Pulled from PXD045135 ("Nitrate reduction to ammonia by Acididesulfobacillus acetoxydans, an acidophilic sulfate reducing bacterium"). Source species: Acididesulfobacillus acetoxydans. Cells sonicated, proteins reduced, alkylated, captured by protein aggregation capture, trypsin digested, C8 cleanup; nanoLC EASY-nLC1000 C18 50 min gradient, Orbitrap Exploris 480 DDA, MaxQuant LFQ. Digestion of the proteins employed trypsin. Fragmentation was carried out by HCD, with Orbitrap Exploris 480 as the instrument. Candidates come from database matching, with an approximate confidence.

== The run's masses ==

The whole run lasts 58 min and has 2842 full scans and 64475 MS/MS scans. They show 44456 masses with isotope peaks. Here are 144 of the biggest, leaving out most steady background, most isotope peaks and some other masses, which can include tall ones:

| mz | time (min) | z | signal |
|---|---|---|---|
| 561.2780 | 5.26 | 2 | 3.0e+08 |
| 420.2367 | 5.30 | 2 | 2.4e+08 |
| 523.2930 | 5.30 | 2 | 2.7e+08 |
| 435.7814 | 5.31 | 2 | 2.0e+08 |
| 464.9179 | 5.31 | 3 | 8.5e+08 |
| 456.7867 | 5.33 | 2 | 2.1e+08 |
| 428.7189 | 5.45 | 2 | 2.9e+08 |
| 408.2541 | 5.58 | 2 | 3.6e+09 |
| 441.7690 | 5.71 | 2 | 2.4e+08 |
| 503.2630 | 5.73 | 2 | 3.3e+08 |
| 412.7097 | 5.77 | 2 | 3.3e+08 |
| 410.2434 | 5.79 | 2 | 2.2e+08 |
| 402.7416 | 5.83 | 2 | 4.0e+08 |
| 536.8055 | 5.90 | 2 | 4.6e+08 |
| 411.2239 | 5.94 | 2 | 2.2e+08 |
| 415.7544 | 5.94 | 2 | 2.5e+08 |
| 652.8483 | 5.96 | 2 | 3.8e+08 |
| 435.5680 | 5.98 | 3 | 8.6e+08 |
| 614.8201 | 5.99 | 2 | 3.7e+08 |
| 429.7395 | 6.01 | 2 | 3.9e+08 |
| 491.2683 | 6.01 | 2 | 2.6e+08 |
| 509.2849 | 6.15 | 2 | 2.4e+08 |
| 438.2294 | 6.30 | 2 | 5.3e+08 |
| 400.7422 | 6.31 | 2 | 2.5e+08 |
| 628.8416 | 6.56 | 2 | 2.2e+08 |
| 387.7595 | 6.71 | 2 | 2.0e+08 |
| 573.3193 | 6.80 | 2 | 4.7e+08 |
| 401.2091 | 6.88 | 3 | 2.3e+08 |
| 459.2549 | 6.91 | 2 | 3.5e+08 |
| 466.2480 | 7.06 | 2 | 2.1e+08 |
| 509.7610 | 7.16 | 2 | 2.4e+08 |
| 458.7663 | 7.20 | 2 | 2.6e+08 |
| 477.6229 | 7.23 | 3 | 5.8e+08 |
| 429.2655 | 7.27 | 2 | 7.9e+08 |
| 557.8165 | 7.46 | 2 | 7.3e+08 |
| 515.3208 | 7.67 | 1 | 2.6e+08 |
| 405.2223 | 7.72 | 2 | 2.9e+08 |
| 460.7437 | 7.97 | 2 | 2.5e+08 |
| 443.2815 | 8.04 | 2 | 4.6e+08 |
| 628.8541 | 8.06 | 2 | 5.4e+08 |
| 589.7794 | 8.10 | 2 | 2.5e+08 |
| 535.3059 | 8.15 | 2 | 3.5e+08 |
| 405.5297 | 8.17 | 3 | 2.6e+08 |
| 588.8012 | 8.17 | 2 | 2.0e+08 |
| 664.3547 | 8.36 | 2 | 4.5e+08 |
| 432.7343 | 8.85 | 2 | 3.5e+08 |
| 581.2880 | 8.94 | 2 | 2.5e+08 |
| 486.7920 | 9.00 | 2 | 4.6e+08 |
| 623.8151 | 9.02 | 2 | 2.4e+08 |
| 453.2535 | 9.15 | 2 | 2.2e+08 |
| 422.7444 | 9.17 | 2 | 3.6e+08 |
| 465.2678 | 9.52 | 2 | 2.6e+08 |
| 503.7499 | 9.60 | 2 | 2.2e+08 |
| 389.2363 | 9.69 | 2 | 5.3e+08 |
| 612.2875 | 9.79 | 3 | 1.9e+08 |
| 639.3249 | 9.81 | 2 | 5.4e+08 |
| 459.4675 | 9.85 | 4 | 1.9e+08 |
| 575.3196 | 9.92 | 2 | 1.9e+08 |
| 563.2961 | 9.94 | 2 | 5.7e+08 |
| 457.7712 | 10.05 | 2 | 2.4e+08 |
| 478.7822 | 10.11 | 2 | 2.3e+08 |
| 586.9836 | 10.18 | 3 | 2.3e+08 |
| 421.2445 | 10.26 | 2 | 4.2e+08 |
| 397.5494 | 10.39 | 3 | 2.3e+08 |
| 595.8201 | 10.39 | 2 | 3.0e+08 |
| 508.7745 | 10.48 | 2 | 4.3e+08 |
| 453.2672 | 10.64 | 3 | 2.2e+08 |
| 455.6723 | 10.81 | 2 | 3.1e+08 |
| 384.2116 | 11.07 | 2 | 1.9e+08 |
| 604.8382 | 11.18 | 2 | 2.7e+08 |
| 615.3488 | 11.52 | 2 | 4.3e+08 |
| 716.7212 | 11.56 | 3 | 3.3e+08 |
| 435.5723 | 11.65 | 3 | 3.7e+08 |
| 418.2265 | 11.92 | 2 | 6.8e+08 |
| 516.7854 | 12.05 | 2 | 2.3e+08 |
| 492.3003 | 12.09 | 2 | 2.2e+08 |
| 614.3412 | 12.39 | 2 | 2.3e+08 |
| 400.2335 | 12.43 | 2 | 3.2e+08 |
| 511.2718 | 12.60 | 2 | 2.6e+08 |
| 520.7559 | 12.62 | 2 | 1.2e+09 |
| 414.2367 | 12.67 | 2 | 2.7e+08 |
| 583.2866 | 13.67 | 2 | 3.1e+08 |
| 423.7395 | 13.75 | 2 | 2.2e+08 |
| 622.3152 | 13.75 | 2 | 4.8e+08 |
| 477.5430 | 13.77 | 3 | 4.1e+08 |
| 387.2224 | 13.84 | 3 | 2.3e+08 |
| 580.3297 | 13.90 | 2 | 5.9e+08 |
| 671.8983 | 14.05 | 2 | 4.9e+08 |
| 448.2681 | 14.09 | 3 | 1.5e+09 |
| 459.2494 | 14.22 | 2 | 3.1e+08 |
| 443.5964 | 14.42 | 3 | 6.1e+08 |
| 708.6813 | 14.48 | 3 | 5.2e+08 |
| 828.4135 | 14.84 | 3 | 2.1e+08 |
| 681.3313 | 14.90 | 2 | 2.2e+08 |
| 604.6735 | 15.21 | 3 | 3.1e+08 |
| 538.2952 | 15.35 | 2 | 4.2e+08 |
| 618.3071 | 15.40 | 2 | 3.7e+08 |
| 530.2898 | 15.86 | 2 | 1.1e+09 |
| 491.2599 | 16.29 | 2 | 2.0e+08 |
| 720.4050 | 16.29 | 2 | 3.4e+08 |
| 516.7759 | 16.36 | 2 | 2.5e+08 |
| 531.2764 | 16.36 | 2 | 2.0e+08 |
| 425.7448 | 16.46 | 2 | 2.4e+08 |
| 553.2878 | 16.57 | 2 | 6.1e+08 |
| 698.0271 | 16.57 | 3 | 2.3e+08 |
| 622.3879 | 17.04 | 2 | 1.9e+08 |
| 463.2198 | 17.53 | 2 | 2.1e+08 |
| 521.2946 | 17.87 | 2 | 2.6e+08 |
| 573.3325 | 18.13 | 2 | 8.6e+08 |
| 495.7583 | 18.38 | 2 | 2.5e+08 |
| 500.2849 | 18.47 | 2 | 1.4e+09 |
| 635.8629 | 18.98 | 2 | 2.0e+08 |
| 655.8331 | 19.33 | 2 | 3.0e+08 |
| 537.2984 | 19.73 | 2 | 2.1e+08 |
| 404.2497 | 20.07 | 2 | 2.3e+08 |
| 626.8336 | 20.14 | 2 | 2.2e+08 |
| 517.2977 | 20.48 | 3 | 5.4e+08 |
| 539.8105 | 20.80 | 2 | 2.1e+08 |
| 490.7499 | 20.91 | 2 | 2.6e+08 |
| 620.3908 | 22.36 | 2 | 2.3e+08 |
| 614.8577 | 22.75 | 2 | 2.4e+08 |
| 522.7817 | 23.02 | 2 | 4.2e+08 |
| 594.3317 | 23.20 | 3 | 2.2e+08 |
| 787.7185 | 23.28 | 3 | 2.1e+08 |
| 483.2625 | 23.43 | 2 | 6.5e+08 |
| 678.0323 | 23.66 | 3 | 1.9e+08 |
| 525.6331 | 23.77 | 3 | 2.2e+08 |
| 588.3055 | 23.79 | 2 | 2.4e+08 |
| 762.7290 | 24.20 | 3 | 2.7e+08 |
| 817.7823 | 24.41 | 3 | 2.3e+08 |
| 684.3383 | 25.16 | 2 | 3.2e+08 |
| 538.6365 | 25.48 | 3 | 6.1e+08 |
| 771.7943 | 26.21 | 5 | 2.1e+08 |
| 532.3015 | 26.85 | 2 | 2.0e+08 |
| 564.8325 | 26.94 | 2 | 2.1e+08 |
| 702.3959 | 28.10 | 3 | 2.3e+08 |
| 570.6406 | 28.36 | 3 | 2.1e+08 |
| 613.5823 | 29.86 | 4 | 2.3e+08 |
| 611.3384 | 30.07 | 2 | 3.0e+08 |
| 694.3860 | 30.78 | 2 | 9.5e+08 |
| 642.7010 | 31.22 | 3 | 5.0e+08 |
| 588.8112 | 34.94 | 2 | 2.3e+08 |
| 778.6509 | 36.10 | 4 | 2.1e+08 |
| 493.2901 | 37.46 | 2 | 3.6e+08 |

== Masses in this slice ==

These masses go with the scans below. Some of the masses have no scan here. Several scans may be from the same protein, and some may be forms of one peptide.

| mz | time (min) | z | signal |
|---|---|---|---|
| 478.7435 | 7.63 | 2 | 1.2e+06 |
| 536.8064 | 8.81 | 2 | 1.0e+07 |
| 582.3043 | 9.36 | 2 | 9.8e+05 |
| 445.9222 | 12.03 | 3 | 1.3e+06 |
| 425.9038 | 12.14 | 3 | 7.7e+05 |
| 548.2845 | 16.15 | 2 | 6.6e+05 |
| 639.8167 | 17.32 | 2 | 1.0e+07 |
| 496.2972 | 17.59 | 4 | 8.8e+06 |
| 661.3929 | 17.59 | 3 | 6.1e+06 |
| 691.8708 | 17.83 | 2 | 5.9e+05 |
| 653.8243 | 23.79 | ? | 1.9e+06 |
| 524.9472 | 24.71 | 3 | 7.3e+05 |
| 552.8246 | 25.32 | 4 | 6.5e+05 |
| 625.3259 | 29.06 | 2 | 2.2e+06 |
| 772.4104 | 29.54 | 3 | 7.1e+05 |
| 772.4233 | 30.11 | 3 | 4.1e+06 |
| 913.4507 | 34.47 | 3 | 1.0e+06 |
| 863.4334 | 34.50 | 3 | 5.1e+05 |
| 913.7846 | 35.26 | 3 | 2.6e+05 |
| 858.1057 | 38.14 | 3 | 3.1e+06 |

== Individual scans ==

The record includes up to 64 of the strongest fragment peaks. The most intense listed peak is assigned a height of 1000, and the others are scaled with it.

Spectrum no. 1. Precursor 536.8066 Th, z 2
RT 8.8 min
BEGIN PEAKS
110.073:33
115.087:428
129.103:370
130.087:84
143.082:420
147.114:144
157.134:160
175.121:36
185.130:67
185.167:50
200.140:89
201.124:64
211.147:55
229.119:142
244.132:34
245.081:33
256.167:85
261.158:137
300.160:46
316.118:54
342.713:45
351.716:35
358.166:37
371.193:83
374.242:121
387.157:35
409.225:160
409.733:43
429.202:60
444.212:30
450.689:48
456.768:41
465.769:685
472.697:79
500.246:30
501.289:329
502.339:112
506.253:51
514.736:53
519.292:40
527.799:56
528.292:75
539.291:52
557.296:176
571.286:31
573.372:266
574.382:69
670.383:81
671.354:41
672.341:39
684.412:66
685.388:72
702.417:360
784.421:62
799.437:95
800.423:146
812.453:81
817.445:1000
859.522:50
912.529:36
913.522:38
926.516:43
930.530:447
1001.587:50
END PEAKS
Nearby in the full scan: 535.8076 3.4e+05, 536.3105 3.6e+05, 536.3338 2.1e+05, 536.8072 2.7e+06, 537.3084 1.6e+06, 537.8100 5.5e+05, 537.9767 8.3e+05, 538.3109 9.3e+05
Peak annotations: 115.087 = a2; 129.103 = y1-H2O; 130.087 = y1-NH3; 143.082 = b2; 147.114 = y1; 157.134 = internal AL-CO; 185.130 = internal AL; 200.140 = internal AK; 201.124 = internal LD-CO; 229.119 = internal LD; 244.132 = y2-NH3; 256.167 = b3; 261.158 = y2; 316.118 = internal DEA; 351.716 = y6++; 371.193 = b4; 374.242 = y3; 409.225 = y7++; 429.202 = internal ALDE; 444.212 = internal DEAK; 456.768 = y8-H2O++; 465.769 = y8++; 501.289 = y9++; 502.339 = y4; 527.799 = precursor-H2O++; 528.292 = precursor-NH3++; 573.372 = y5; 684.412 = y6-H2O; 685.388 = y6-NH3; 702.417 = y6; 799.437 = y7-H2O; 800.423 = y7-NH3; 812.453 = b8; 817.445 = y7; 912.529 = y8-H2O; 930.530 = y8
Top hit: AALDEAKLNK, confident
Protein: RNA polymerase sigma factor 54 interaction domain protein (DEACI_0791, A0A8S0X6T4)

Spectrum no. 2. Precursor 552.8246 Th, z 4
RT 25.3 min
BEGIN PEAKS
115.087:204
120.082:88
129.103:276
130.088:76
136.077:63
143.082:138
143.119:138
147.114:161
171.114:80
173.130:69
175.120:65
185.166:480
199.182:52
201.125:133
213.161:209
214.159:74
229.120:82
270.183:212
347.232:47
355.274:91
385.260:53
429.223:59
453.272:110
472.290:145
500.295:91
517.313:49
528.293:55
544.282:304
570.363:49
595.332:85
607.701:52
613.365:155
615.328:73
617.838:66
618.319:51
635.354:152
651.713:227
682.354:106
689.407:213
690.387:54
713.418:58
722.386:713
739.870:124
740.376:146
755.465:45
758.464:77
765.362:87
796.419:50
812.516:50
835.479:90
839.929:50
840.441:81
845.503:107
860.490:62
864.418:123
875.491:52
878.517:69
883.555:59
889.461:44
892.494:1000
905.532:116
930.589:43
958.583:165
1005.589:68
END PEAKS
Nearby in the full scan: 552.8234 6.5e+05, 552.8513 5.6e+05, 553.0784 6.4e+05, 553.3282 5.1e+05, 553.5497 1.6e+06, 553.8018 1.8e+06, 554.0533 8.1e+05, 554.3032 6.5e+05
Peak annotations: 115.087 = a2; 143.082 = b2; 175.120 = y1; 385.260 = y3; 570.363 = y16+++; 613.365 = y5; 651.713 = y18+++; 682.354 = b7-NH3; 689.407 = y19+++; 690.387 = b14-NH3++; 755.465 = y14++
Top hit: AALDEAKLNKSLAAAKLDIPR, probable
Protein: RNA polymerase sigma factor 54 interaction domain protein (DEACI_0791, A0A8S0X6T4)
Probably mixed in: LLFRVESLK/2 at m/z 552.85, with 147.114 = y1; 347.232 = y3; 758.464 = b6; 878.517 = y7; 958.583 = b8

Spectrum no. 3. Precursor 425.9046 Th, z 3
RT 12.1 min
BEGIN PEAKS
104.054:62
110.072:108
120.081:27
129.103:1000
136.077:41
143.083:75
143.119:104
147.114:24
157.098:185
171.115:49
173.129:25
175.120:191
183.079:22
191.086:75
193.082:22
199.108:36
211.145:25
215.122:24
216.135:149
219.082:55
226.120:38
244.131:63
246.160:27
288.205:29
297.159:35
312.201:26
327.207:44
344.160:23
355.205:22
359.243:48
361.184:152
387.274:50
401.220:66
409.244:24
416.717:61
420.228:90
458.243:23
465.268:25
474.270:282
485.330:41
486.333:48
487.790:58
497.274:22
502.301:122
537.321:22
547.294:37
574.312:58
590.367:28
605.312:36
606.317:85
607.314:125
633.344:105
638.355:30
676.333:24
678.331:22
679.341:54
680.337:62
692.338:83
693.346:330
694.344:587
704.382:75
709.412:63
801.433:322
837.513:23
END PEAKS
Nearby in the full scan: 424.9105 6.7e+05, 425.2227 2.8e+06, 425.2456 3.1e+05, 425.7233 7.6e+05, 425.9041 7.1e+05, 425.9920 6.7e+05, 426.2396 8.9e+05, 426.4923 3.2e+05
Peak annotations: 104.054 = M immonium; 175.120 = y1; 288.205 = y2; 387.274 = y3; 401.220 = y7++; 420.228 = precursor-NH3+++; 458.243 = b4-NH3; 465.268 = y8++; 502.301 = y4; 633.344 = y5; 638.355 = precursor++; 704.382 = y6; 801.433 = y7
Top hit: KMSKPAMDVLR, confident
Protein: RNA polymerase sigma factor 54 interaction domain protein (DEACI_0791, A0A8S0X6T4)

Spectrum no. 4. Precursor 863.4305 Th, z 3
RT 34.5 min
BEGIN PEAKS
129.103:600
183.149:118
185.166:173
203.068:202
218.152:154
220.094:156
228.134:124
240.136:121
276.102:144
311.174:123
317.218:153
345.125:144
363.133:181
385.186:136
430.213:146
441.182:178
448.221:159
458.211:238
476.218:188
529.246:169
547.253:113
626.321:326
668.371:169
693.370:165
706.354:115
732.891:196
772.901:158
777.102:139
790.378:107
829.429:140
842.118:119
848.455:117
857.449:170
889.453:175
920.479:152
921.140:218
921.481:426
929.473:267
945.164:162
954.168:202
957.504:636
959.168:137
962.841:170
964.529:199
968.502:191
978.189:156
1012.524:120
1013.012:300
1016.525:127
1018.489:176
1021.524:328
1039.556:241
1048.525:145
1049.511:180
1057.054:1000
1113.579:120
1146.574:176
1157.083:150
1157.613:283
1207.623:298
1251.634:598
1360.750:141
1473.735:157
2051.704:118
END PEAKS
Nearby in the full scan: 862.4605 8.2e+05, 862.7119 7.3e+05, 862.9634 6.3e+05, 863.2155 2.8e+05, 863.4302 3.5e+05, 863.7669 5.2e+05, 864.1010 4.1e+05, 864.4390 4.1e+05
Peak annotations: 129.103 = y1-H2O; 218.152 = y2; 276.102 = b3; 317.218 = y3; 345.125 = b4-H2O; 363.133 = b4; 448.221 = a5; 458.211 = b5-H2O; 476.218 = b5; 529.246 = b6-H2O; 547.253 = b6; 772.901 = y14++; 829.429 = y15++; 889.453 = y8; 920.479 = y18-NH3++; 957.504 = y19++; 1012.524 = y20-H2O++; 1013.012 = y20-NH3++; 1018.489 = y9; 1021.524 = y20++; 1048.525 = y21-NH3++; 1057.054 = y21++; 1113.579 = y22++; 1146.574 = y10; 1157.083 = y23++; 1473.735 = y13
Top hit: GAM(ox)SLAQGGAALANNVKEGWDDVVAK, probable
Protein: Glycine zipper (DEACI_1044, A0A8S0WWR1)

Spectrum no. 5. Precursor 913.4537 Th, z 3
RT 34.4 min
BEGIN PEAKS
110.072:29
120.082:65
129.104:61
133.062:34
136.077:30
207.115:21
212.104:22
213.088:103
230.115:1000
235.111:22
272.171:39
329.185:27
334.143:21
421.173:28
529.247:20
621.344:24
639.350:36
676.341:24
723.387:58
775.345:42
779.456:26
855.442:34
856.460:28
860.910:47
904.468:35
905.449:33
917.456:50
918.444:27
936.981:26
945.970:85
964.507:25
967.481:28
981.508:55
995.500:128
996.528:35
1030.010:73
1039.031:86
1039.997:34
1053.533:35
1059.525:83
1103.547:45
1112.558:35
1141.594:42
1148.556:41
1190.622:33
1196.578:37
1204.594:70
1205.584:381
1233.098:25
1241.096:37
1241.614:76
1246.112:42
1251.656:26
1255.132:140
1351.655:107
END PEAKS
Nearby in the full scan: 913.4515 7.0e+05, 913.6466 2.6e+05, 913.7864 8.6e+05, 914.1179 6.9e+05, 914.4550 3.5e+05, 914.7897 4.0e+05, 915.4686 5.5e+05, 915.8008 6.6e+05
Peak annotations: 120.082 = F immonium; 133.062 = y1; 136.077 = Y immonium; 207.115 = internal SF-CO; 212.104 = b3; 213.088 = y2-NH3; 230.115 = y2; 235.111 = internal SF; 329.185 = y3; 334.143 = internal FAD; 421.173 = internal SFAD; 676.341 = b12++; 775.345 = b7; 860.910 = b17++; 905.449 = y9; 917.456 = b18++; 936.981 = b19-H2O++; 945.970 = b19++; 995.500 = b20++; 1030.010 = b21-H2O++; 1039.031 = b21++; 1103.547 = b22-H2O++; 1112.558 = b22++; 1190.622 = y23-H2O++; 1196.578 = b24-H2O++; 1204.594 = b11; 1205.584 = b24++; 1246.112 = b25-H2O++; 1255.132 = b25++; 1351.655 = b12
Top hit: GGPEYRDGKLMFPGGTGLGVSFADVPN, confident
Protein: Dipeptide epimerase (DEACI_1991, A0A8S0XYP6)

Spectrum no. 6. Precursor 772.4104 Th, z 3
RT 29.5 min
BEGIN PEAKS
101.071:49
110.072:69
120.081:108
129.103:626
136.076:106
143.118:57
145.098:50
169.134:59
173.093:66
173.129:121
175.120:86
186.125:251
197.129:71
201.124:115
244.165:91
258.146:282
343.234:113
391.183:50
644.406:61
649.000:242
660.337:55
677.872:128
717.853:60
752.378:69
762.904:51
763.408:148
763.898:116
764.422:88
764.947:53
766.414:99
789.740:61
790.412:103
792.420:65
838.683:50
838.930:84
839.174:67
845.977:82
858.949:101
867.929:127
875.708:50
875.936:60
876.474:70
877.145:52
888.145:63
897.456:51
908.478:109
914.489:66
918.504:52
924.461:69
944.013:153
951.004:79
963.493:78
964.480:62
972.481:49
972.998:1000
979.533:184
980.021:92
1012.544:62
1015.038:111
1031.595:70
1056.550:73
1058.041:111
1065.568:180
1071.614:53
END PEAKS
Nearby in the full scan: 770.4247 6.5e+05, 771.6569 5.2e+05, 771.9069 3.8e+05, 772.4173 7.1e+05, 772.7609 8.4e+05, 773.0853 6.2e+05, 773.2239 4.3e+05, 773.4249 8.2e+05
Peak annotations: 120.081 = F immonium; 173.129 = a2; 175.120 = y1; 201.124 = b2; 258.146 = b3; 660.337 = y5; 717.853 = y12++; 762.904 = b15-H2O++; 766.414 = precursor-H2O+++; 867.929 = y15++; 876.474 = b17-H2O++; 924.461 = y16++; 964.480 = y17-NH3++; 972.998 = y17++; 1058.041 = y19++
Top hit: SLGIPLGKDDRDGAFLNEIER, probable
Protein: Glycosyl transferase (DEACI_0993, A0A8S0X3S9)

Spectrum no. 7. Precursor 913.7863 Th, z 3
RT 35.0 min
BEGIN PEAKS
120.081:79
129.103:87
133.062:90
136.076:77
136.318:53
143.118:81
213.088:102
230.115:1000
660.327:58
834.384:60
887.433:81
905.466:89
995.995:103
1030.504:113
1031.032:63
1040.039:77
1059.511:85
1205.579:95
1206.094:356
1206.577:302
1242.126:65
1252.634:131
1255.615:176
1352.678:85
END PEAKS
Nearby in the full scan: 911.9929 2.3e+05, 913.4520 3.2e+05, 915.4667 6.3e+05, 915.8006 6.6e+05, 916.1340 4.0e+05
Peak annotations: 120.081 = F immonium; 133.062 = y1; 136.076 = Y immonium; 213.088 = y2-NH3; 230.115 = y2; 887.433 = y9-H2O; 1030.504 = b21-NH3++; 1205.579 = b24++; 1255.615 = y24-NH3++
Top hit: GGPEYRDGKLMFPGGTGLGVSFADVPN as its M+1 isotope, unlikely; alternatively GGPEYR(cit)DGKLMFPGGTGLGVSFADVPN, unlikely
Protein: Dipeptide epimerase (DEACI_1991, A0A8S0XYP6), if the peptide is right

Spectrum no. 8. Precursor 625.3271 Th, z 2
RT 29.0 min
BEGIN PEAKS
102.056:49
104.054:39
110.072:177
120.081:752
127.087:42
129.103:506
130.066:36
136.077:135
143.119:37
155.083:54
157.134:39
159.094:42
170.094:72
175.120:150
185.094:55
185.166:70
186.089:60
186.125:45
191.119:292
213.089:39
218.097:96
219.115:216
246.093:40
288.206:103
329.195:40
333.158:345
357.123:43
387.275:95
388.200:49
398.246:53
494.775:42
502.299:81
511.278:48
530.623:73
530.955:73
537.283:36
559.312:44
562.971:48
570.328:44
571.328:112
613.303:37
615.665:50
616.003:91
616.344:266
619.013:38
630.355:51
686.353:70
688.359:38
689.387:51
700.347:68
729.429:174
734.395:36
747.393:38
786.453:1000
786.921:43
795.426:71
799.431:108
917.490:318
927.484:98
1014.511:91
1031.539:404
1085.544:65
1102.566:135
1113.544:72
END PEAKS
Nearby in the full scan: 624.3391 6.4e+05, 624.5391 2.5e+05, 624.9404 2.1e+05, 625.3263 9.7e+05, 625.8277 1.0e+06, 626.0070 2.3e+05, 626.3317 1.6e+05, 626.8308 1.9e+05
Peak annotations: 104.054 = M immonium; 120.081 = F immonium; 175.120 = y1; 186.089 = internal AN; 191.119 = a2; 218.097 = internal NM-CO; 219.115 = b2; 246.093 = internal NM; 288.206 = y2; 333.158 = b3; 387.275 = y3; 502.299 = y4; 616.344 = y5; 729.429 = y6; 786.453 = y7; 917.490 = y8; 1014.511 = y9-NH3; 1031.539 = y9; 1085.544 = y10-NH3; 1102.566 = y10
Top hit: FANMGLNDVLR, confident
Protein: RNA polymerase sigma factor 54 interaction domain protein (DEACI_0791, A0A8S0X6T4)

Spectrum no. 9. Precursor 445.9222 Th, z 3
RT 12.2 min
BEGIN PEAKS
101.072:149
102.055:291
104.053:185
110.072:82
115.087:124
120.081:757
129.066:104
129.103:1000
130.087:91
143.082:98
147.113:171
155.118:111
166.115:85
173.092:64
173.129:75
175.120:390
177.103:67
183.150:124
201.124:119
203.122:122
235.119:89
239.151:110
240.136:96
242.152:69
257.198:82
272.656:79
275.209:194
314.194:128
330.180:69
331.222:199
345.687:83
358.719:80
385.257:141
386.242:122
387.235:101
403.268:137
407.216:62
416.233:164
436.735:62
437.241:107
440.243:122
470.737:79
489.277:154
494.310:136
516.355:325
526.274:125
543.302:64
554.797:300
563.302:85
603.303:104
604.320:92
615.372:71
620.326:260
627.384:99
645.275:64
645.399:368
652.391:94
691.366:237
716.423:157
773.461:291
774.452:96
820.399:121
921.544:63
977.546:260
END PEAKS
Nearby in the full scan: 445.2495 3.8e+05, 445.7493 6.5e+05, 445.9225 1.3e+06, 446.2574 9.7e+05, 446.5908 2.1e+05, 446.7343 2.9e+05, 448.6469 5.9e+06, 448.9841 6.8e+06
Peak annotations: 101.072 = Q immonium; 102.055 = E immonium; 104.053 = M immonium; 120.081 = F immonium; 129.066 = internal GA; 129.103 = y1-H2O; 130.087 = y1-NH3; 147.113 = y1; 242.152 = internal IQ; 257.198 = y2-H2O; 275.209 = y2; 314.194 = y5-H2O++; 331.222 = a3; 358.719 = y6++; 385.257 = y3-H2O; 386.242 = y3-NH3; 387.235 = y7++; 403.268 = y3; 416.233 = b4; 440.243 = precursor-NH3+++; 489.277 = y9++; 516.355 = y4; 554.797 = y10++; 563.302 = b5; 603.303 = b6-NH3; 604.320 = y11++; 620.326 = b6; 627.384 = y5-H2O; 645.399 = y5; 691.366 = b7; 716.423 = y6; 773.461 = y7; 820.399 = b8; 977.546 = y9
Top hit: KVMGFGAEIQKK, confident
Protein: ATP-dependent Clp protease ATP-binding subunit ClpX (clpX, A0A8S0WKL2)

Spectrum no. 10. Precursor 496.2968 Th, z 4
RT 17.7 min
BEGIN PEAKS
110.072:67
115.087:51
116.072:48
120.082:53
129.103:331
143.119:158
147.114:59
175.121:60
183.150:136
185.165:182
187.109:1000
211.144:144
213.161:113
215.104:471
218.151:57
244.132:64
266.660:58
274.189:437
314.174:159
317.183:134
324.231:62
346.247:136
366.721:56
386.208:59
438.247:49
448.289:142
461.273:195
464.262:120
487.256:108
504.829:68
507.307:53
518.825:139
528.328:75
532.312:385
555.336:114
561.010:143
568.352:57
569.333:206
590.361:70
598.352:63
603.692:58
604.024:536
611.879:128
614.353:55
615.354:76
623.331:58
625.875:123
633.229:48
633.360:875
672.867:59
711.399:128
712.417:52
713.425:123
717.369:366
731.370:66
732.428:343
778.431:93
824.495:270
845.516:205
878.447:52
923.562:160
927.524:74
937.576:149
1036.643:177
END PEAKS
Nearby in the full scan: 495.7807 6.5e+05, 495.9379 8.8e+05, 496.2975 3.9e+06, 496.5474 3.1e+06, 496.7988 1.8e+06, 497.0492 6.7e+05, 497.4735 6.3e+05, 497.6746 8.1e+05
Peak annotations: 129.103 = y1-H2O; 147.114 = y1; 183.150 = internal PL-CO; 185.165 = internal VL-CO; 187.109 = a2; 211.144 = internal PL; 213.161 = internal VL; 215.104 = b2; 218.151 = y2; 244.132 = internal DK; 266.660 = y5++; 314.174 = b3; 317.183 = y6++; 324.231 = internal PLL; 346.247 = y3; 366.721 = y7++; 386.208 = internal ADKA; 461.273 = y4; 464.262 = b8++; 528.328 = y10++; 532.312 = y5; 569.333 = b10++; 615.354 = y6-H2O; 625.875 = b11++; 633.360 = y6; 732.428 = y7; 845.516 = y8; 927.524 = b8
Top hit: DVVLKKEDPLLVTADKAK, confident
Protein: ATP-dependent Clp protease ATP-binding subunit ClpX (clpX, A0A8S0WKL2)

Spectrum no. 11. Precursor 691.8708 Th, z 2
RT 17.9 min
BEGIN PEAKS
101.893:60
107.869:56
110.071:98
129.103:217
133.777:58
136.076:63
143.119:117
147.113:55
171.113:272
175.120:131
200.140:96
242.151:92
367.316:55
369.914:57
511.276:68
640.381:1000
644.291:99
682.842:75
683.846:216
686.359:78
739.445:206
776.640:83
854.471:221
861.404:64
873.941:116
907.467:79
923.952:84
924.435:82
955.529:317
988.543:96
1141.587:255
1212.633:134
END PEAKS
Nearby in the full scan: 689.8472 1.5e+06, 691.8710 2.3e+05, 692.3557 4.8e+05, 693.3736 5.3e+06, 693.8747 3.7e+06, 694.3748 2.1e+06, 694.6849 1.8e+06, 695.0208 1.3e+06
Peak annotations: 143.119 = a2; 171.113 = b2; 175.120 = y1; 242.151 = b3; 640.381 = y6; 644.291 = b7; 739.445 = y7; 854.471 = y8; 955.529 = y9; 1141.587 = y11; 1212.633 = y12
Top hit: VAAGETDVPGPLTR, confident
Protein: Sulfate permease family (DEACI_0281, A0A8S0Y1M5)

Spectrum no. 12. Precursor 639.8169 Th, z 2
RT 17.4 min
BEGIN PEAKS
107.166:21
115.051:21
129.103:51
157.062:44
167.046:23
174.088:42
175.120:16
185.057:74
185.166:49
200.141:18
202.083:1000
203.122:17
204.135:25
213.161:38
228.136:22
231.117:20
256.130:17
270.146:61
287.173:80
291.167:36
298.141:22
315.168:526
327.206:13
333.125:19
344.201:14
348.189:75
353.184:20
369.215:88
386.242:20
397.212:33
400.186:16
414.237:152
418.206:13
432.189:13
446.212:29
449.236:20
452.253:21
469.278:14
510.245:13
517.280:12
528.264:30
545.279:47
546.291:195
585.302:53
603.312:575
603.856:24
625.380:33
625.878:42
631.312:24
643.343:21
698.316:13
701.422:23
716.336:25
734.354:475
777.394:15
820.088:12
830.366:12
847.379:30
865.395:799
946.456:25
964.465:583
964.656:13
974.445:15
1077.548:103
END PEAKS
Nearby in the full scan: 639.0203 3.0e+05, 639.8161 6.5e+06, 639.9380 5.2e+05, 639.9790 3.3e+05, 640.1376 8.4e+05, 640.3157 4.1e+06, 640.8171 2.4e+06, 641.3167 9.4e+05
Peak annotations: 129.103 = y1-H2O; 174.088 = a2; 185.057 = b2-NH3; 185.166 = internal IV-CO; 200.141 = internal NI-CO; 202.083 = b2; 203.122 = internal VM-CO; 204.135 = y2; 213.161 = internal IV; 228.136 = internal NI; 231.117 = internal VM; 256.130 = internal GPT; 287.173 = a3; 291.167 = y3; 298.141 = b3-NH3; 315.168 = b3; 327.206 = internal NIV; 344.201 = internal IVM; 348.189 = y4; 386.242 = a4; 397.212 = b4-NH3; 400.186 = internal PTGSG; 414.237 = b4; 449.236 = y5; 517.280 = a5; 545.279 = b5; 546.291 = y6; 585.302 = y7-H2O; 603.312 = y7; 716.336 = y8-H2O; 734.354 = y8; 847.379 = y9-H2O; 865.395 = y9; 946.456 = y10-H2O; 964.465 = y10; 1077.548 = y11
Top hit: SNIVMMGPTGSGK, confident
Protein: ATP-dependent Clp protease ATP-binding subunit ClpX (clpX, A0A8S0WKL2)

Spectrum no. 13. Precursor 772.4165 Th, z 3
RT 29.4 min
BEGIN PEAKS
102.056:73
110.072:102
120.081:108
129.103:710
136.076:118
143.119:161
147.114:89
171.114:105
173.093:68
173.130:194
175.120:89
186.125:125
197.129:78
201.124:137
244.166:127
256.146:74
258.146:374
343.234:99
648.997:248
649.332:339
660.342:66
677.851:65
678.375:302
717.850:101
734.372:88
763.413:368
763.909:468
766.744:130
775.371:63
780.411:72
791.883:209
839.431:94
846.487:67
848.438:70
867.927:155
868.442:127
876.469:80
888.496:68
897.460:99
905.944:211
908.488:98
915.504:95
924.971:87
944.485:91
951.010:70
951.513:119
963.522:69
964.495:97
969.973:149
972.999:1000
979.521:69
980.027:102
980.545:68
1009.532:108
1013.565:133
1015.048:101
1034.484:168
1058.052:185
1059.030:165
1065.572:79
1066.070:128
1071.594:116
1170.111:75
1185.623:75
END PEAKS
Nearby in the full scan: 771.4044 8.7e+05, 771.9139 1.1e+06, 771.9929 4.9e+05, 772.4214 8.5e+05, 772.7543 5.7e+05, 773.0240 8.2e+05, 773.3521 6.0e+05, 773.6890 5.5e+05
Same precursor as scan 6 and at about the same time. Shared peaks include scan 6's b2, b3, y1, y5, y12++, y15++, y17++ and y19++.
Peak annotations: 102.056 = E immonium; 120.081 = F immonium; 173.130 = a2; 175.120 = y1; 201.124 = b2; 258.146 = b3; 660.342 = y5; 717.850 = y12++; 775.371 = y13++; 867.927 = y15++; 876.469 = b17-H2O++; 972.999 = y17++; 979.521 = b10-NH3; 1058.052 = y19++
Top hit: SLGIPLGKDDRDGAFLNEIER, probable
Protein: Glycosyl transferase (DEACI_0993, A0A8S0X3S9)

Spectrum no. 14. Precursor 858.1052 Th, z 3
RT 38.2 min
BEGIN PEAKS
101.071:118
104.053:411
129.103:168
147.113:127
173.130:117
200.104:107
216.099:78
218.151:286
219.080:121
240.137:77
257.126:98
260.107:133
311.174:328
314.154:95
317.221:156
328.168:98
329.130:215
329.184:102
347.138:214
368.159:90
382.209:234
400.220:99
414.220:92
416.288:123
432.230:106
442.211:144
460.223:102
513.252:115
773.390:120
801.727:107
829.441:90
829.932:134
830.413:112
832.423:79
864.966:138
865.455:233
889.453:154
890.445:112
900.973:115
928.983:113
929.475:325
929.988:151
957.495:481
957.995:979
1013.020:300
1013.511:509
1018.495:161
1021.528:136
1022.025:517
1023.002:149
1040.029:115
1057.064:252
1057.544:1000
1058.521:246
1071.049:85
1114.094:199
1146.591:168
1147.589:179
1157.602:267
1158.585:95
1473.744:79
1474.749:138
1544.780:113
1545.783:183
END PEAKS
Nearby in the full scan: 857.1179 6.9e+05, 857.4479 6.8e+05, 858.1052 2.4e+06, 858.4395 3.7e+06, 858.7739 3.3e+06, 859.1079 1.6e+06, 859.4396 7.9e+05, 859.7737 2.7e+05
Against scan 4, the neutral mass is about 15.98 Da lighter. The peaks in common include that scan's y3, y8, y9, y10, y13, y15++, y19++ and y20++.
Peak annotations: 101.071 = a2; 104.053 = M immonium; 129.103 = y1-H2O; 147.113 = y1; 200.104 = internal GAA; 218.151 = y2; 257.126 = internal AQG; 260.107 = b3; 317.221 = y3; 329.130 = b4-H2O; 347.138 = b4; 400.220 = internal SLAQ; 416.288 = y4; 432.230 = a5; 442.211 = b5-H2O; 460.223 = b5; 513.252 = b6-H2O; 829.441 = y15++; 832.423 = y7; 864.966 = y16++; 889.453 = y8; 928.983 = y18++; 957.495 = y19++; 957.995 = y19++ iso1; 1013.020 = y20-NH3++; 1018.495 = y9; 1021.528 = y20++; 1146.591 = y10; 1147.589 = y10 iso1; 1473.744 = y13; 1474.749 = y13 iso1; 1544.780 = y14; 1545.783 = y14 iso1
Top hit: GAMSLAQGGAALANNVKEGWDDVVAK, confident
Protein: Glycine zipper (DEACI_1044, A0A8S0WWR1)

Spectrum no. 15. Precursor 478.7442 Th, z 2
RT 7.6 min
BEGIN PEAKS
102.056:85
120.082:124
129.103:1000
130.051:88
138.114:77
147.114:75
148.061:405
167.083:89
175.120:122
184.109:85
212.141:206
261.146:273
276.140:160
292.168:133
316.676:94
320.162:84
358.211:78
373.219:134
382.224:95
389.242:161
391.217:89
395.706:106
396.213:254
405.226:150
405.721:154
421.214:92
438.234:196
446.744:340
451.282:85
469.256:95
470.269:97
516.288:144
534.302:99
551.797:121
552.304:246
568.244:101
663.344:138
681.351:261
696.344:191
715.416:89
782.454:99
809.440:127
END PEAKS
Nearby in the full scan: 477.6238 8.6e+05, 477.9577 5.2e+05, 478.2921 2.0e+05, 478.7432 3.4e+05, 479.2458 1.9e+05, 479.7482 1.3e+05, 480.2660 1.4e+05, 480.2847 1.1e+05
Peak annotations: 102.056 = E immonium; 130.051 = y1-H2O; 148.061 = y1; 212.141 = b2-CH4SO; 261.146 = y2; 276.140 = b2; 389.242 = y3; 396.213 = b6-H2O++; 405.226 = y6++; 421.214 = internal KEY; 446.744 = precursor-CH4SO++; 534.302 = y4-H2O; 552.304 = y4; 568.244 = b4; 663.344 = y5-H2O; 681.351 = y5; 696.344 = b5; 809.440 = y6
Top hit: M(ox)KEYKLE, confident
Protein: RNA polymerase sigma factor 54 interaction domain protein (DEACI_0791, A0A8S0X6T4)

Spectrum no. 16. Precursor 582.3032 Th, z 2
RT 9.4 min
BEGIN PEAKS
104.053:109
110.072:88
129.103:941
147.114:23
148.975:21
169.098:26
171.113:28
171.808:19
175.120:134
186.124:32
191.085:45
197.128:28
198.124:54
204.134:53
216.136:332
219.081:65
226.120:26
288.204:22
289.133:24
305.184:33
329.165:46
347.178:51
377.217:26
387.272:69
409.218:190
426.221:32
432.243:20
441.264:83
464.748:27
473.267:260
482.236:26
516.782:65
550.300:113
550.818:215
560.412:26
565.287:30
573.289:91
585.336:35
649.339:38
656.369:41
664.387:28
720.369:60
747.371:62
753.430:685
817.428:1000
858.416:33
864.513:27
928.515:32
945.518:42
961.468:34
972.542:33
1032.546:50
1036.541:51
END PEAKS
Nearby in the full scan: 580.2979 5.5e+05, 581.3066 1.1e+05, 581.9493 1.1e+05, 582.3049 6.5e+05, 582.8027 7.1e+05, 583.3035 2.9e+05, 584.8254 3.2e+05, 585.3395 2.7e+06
Relative to scan 3, the neutral mass is about 112.10 Da lighter. Shared peaks include scan 3's y1, y2 and y3. Shifted by that mass, divided by the ion's charge: scan 3's y8++ to 409.218 (y7++ here).
Peak annotations: 104.053 = M immonium; 169.098 = internal PA; 175.120 = y1; 191.085 = a2; 198.124 = internal SK-H2O; 216.136 = internal SK; 219.081 = b2; 288.204 = y2; 329.165 = b3-H2O; 347.178 = b3; 377.217 = y7-CH4SO++; 387.272 = y3; 409.218 = y7++; 426.221 = b4-H2O; 441.264 = y8-CH4SO++; 464.748 = y8-NH3++; 473.267 = y8++; 516.782 = y9++; 550.300 = precursor-CH4SO++; 573.289 = precursor-H2O++; 585.336 = y5-CH4SO; 649.339 = y5; 720.369 = y6; 753.430 = y7-CH4SO; 817.428 = y7; 945.518 = y8; 1032.546 = y9
Top hit: MSKPAM(ox)DVLR, confident
Protein: RNA polymerase sigma factor 54 interaction domain protein (DEACI_0791, A0A8S0X6T4)

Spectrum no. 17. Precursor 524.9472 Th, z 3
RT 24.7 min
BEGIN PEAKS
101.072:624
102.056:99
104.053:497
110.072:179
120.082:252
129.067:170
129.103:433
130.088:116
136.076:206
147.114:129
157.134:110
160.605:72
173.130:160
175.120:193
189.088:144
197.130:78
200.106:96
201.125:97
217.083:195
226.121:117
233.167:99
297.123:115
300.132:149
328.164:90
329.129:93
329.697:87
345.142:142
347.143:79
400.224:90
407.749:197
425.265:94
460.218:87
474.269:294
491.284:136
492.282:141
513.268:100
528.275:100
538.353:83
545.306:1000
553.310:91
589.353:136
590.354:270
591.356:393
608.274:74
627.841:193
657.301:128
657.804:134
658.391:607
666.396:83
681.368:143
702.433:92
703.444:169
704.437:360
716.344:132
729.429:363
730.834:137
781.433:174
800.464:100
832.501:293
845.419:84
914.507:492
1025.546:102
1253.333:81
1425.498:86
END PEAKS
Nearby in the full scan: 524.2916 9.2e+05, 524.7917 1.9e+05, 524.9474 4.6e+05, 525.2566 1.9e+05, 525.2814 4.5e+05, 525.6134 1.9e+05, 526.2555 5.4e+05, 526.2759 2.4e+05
Against scan 14, the neutral mass is about 999.47 Da lighter. Shared peaks include that scan's b4 and y1. Shifted by that mass, divided by the ion's charge: scan 14's y13 to 474.269 (y4 here), y14 to 545.306 (y5 here), y15++ to 329.697 (y6++ here).
Peak annotations: 101.072 = a2; 104.053 = M immonium; 129.067 = b2; 129.103 = y1-H2O; 130.088 = y1-NH3; 147.114 = y1; 173.130 = internal SL-CO; 200.106 = internal AQ; 201.125 = internal SL; 300.132 = internal ANN; 328.164 = internal NNV; 329.129 = b4-H2O; 329.697 = y6++; 347.143 = b4; 400.224 = internal SLAQ; 474.269 = y4; 528.275 = y5-NH3; 545.306 = y5; 658.391 = y6; 716.344 = b8; 729.429 = y7; 800.464 = y8; 914.507 = y10; 1025.546 = y11-NH3
Top hit: GAMSLAQGGAALANNVK, confident
Protein: Glycine zipper (DEACI_1044, A0A8S0WWR1)
Probably mixed in: RIEPGQLDQLLHR/3 at m/z 525.63, with 175.120 = y1; 425.265 = y3; 553.310 = b5; 681.368 = b6; 781.433 = y6

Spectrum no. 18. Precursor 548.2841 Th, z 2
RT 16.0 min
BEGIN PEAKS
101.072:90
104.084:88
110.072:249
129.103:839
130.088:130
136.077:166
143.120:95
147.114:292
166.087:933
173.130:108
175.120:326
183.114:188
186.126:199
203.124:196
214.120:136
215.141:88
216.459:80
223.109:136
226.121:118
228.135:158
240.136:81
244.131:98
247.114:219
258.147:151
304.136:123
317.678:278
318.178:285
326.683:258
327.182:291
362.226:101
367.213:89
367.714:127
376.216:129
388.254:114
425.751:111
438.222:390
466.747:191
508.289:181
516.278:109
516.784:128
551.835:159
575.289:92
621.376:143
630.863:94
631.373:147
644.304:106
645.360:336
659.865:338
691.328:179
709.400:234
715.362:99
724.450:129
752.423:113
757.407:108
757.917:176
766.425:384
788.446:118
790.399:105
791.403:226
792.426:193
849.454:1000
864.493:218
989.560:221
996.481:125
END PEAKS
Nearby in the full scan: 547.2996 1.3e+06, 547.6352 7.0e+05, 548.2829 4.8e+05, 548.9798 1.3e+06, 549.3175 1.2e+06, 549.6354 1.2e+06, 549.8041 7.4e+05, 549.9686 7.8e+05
Peak annotations: 101.072 = Q immonium; 129.103 = y1-H2O; 130.088 = y1-NH3; 147.114 = y1; 183.114 = b2-CH4SO; 240.136 = b3-CH4SO; 247.114 = b2; 258.147 = y2-NH3; 304.136 = b3; 388.254 = y3; 644.304 = b7-CH4SO; 645.360 = y6; 792.426 = y7; 849.454 = y8; 996.481 = y9
Top hit: VM(ox)GFGAEIQK, confident
Protein: ATP-dependent Clp protease ATP-binding subunit ClpX (clpX, A0A8S0WKL2)

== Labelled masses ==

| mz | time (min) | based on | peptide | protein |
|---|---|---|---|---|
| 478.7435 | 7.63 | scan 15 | M(ox)KEYKLE | RNA polymerase sigma factor 54 interaction domain protein (A0A8S0X6T4) |
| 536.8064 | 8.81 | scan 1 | AALDEAKLNK | RNA polymerase sigma factor 54 interaction domain protein (A0A8S0X6T4) |
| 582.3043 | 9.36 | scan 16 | MSKPAM(ox)DVLR | RNA polymerase sigma factor 54 interaction domain protein (A0A8S0X6T4) |
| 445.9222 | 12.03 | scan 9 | KVMGFGAEIQKK | clpX |
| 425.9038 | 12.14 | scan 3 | KMSKPAMDVLR | RNA polymerase sigma factor 54 interaction domain protein (A0A8S0X6T4) |
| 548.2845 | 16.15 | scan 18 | VM(ox)GFGAEIQK | clpX |
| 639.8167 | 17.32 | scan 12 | SNIVMMGPTGSGK | clpX |
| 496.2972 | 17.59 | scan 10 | DVVLKKEDPLLVTADKAK | clpX |
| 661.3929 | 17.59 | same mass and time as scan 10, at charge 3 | DVVLKKEDPLLVTADKAK | clpX |
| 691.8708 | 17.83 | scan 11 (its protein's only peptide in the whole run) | VAAGETDVPGPLTR | Sulfate permease family (A0A8S0Y1M5) (rests on one peptide) |
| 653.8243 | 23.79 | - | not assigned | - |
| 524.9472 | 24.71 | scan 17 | GAMSLAQGGAALANNVK | Glycine zipper (A0A8S0WWR1) |
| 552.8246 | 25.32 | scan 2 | AALDEAKLNKSLAAAKLDIPR | RNA polymerase sigma factor 54 interaction domain protein (A0A8S0X6T4) |
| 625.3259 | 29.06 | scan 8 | FANMGLNDVLR | RNA polymerase sigma factor 54 interaction domain protein (A0A8S0X6T4) |
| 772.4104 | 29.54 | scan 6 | SLGIPLGKDDRDGAFLNEIER | Glycosyl transferase (A0A8S0X3S9) |
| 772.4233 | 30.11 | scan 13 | SLGIPLGKDDRDGAFLNEIER | Glycosyl transferase (A0A8S0X3S9) |
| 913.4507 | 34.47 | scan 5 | GGPEYRDGKLMFPGGTGLGVSFADVPN | Dipeptide epimerase (A0A8S0XYP6) |
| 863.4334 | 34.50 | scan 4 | GAM(ox)SLAQGGAALANNVKEGWDDVVAK | Glycine zipper (A0A8S0WWR1) |
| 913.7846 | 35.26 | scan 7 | GGPEYRDGKLMFPGGTGLGVSFADVPN as its M+1 isotope (only a guess) | Dipeptide epimerase (A0A8S0XYP6), if the peptide is right |
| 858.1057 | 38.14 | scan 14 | GAMSLAQGGAALANNVKEGWDDVVAK | Glycine zipper (A0A8S0WWR1) |

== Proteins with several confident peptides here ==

- Scans 1, 2, 3, 8, 15 and 16: 6 peptides of RNA polymerase sigma factor 54 interaction domain protein (DEACI_0791, A0A8S0X6T4). These scans cover residues 352-362, 409-419, 428-448 and 455-461 of its 461 residues.
- Scans 4, 14 and 17: 2 peptides of Glycine zipper (DEACI_1044, A0A8S0WWR1). These scans cover residues 44-69 of its 136 residues.
- Scans 9, 10, 12 and 18: 4 peptides of ATP-dependent Clp protease ATP-binding subunit ClpX (clpX, A0A8S0WKL2). These scans cover residues 110-122, 262-273 and 396-413 of its 421 residues.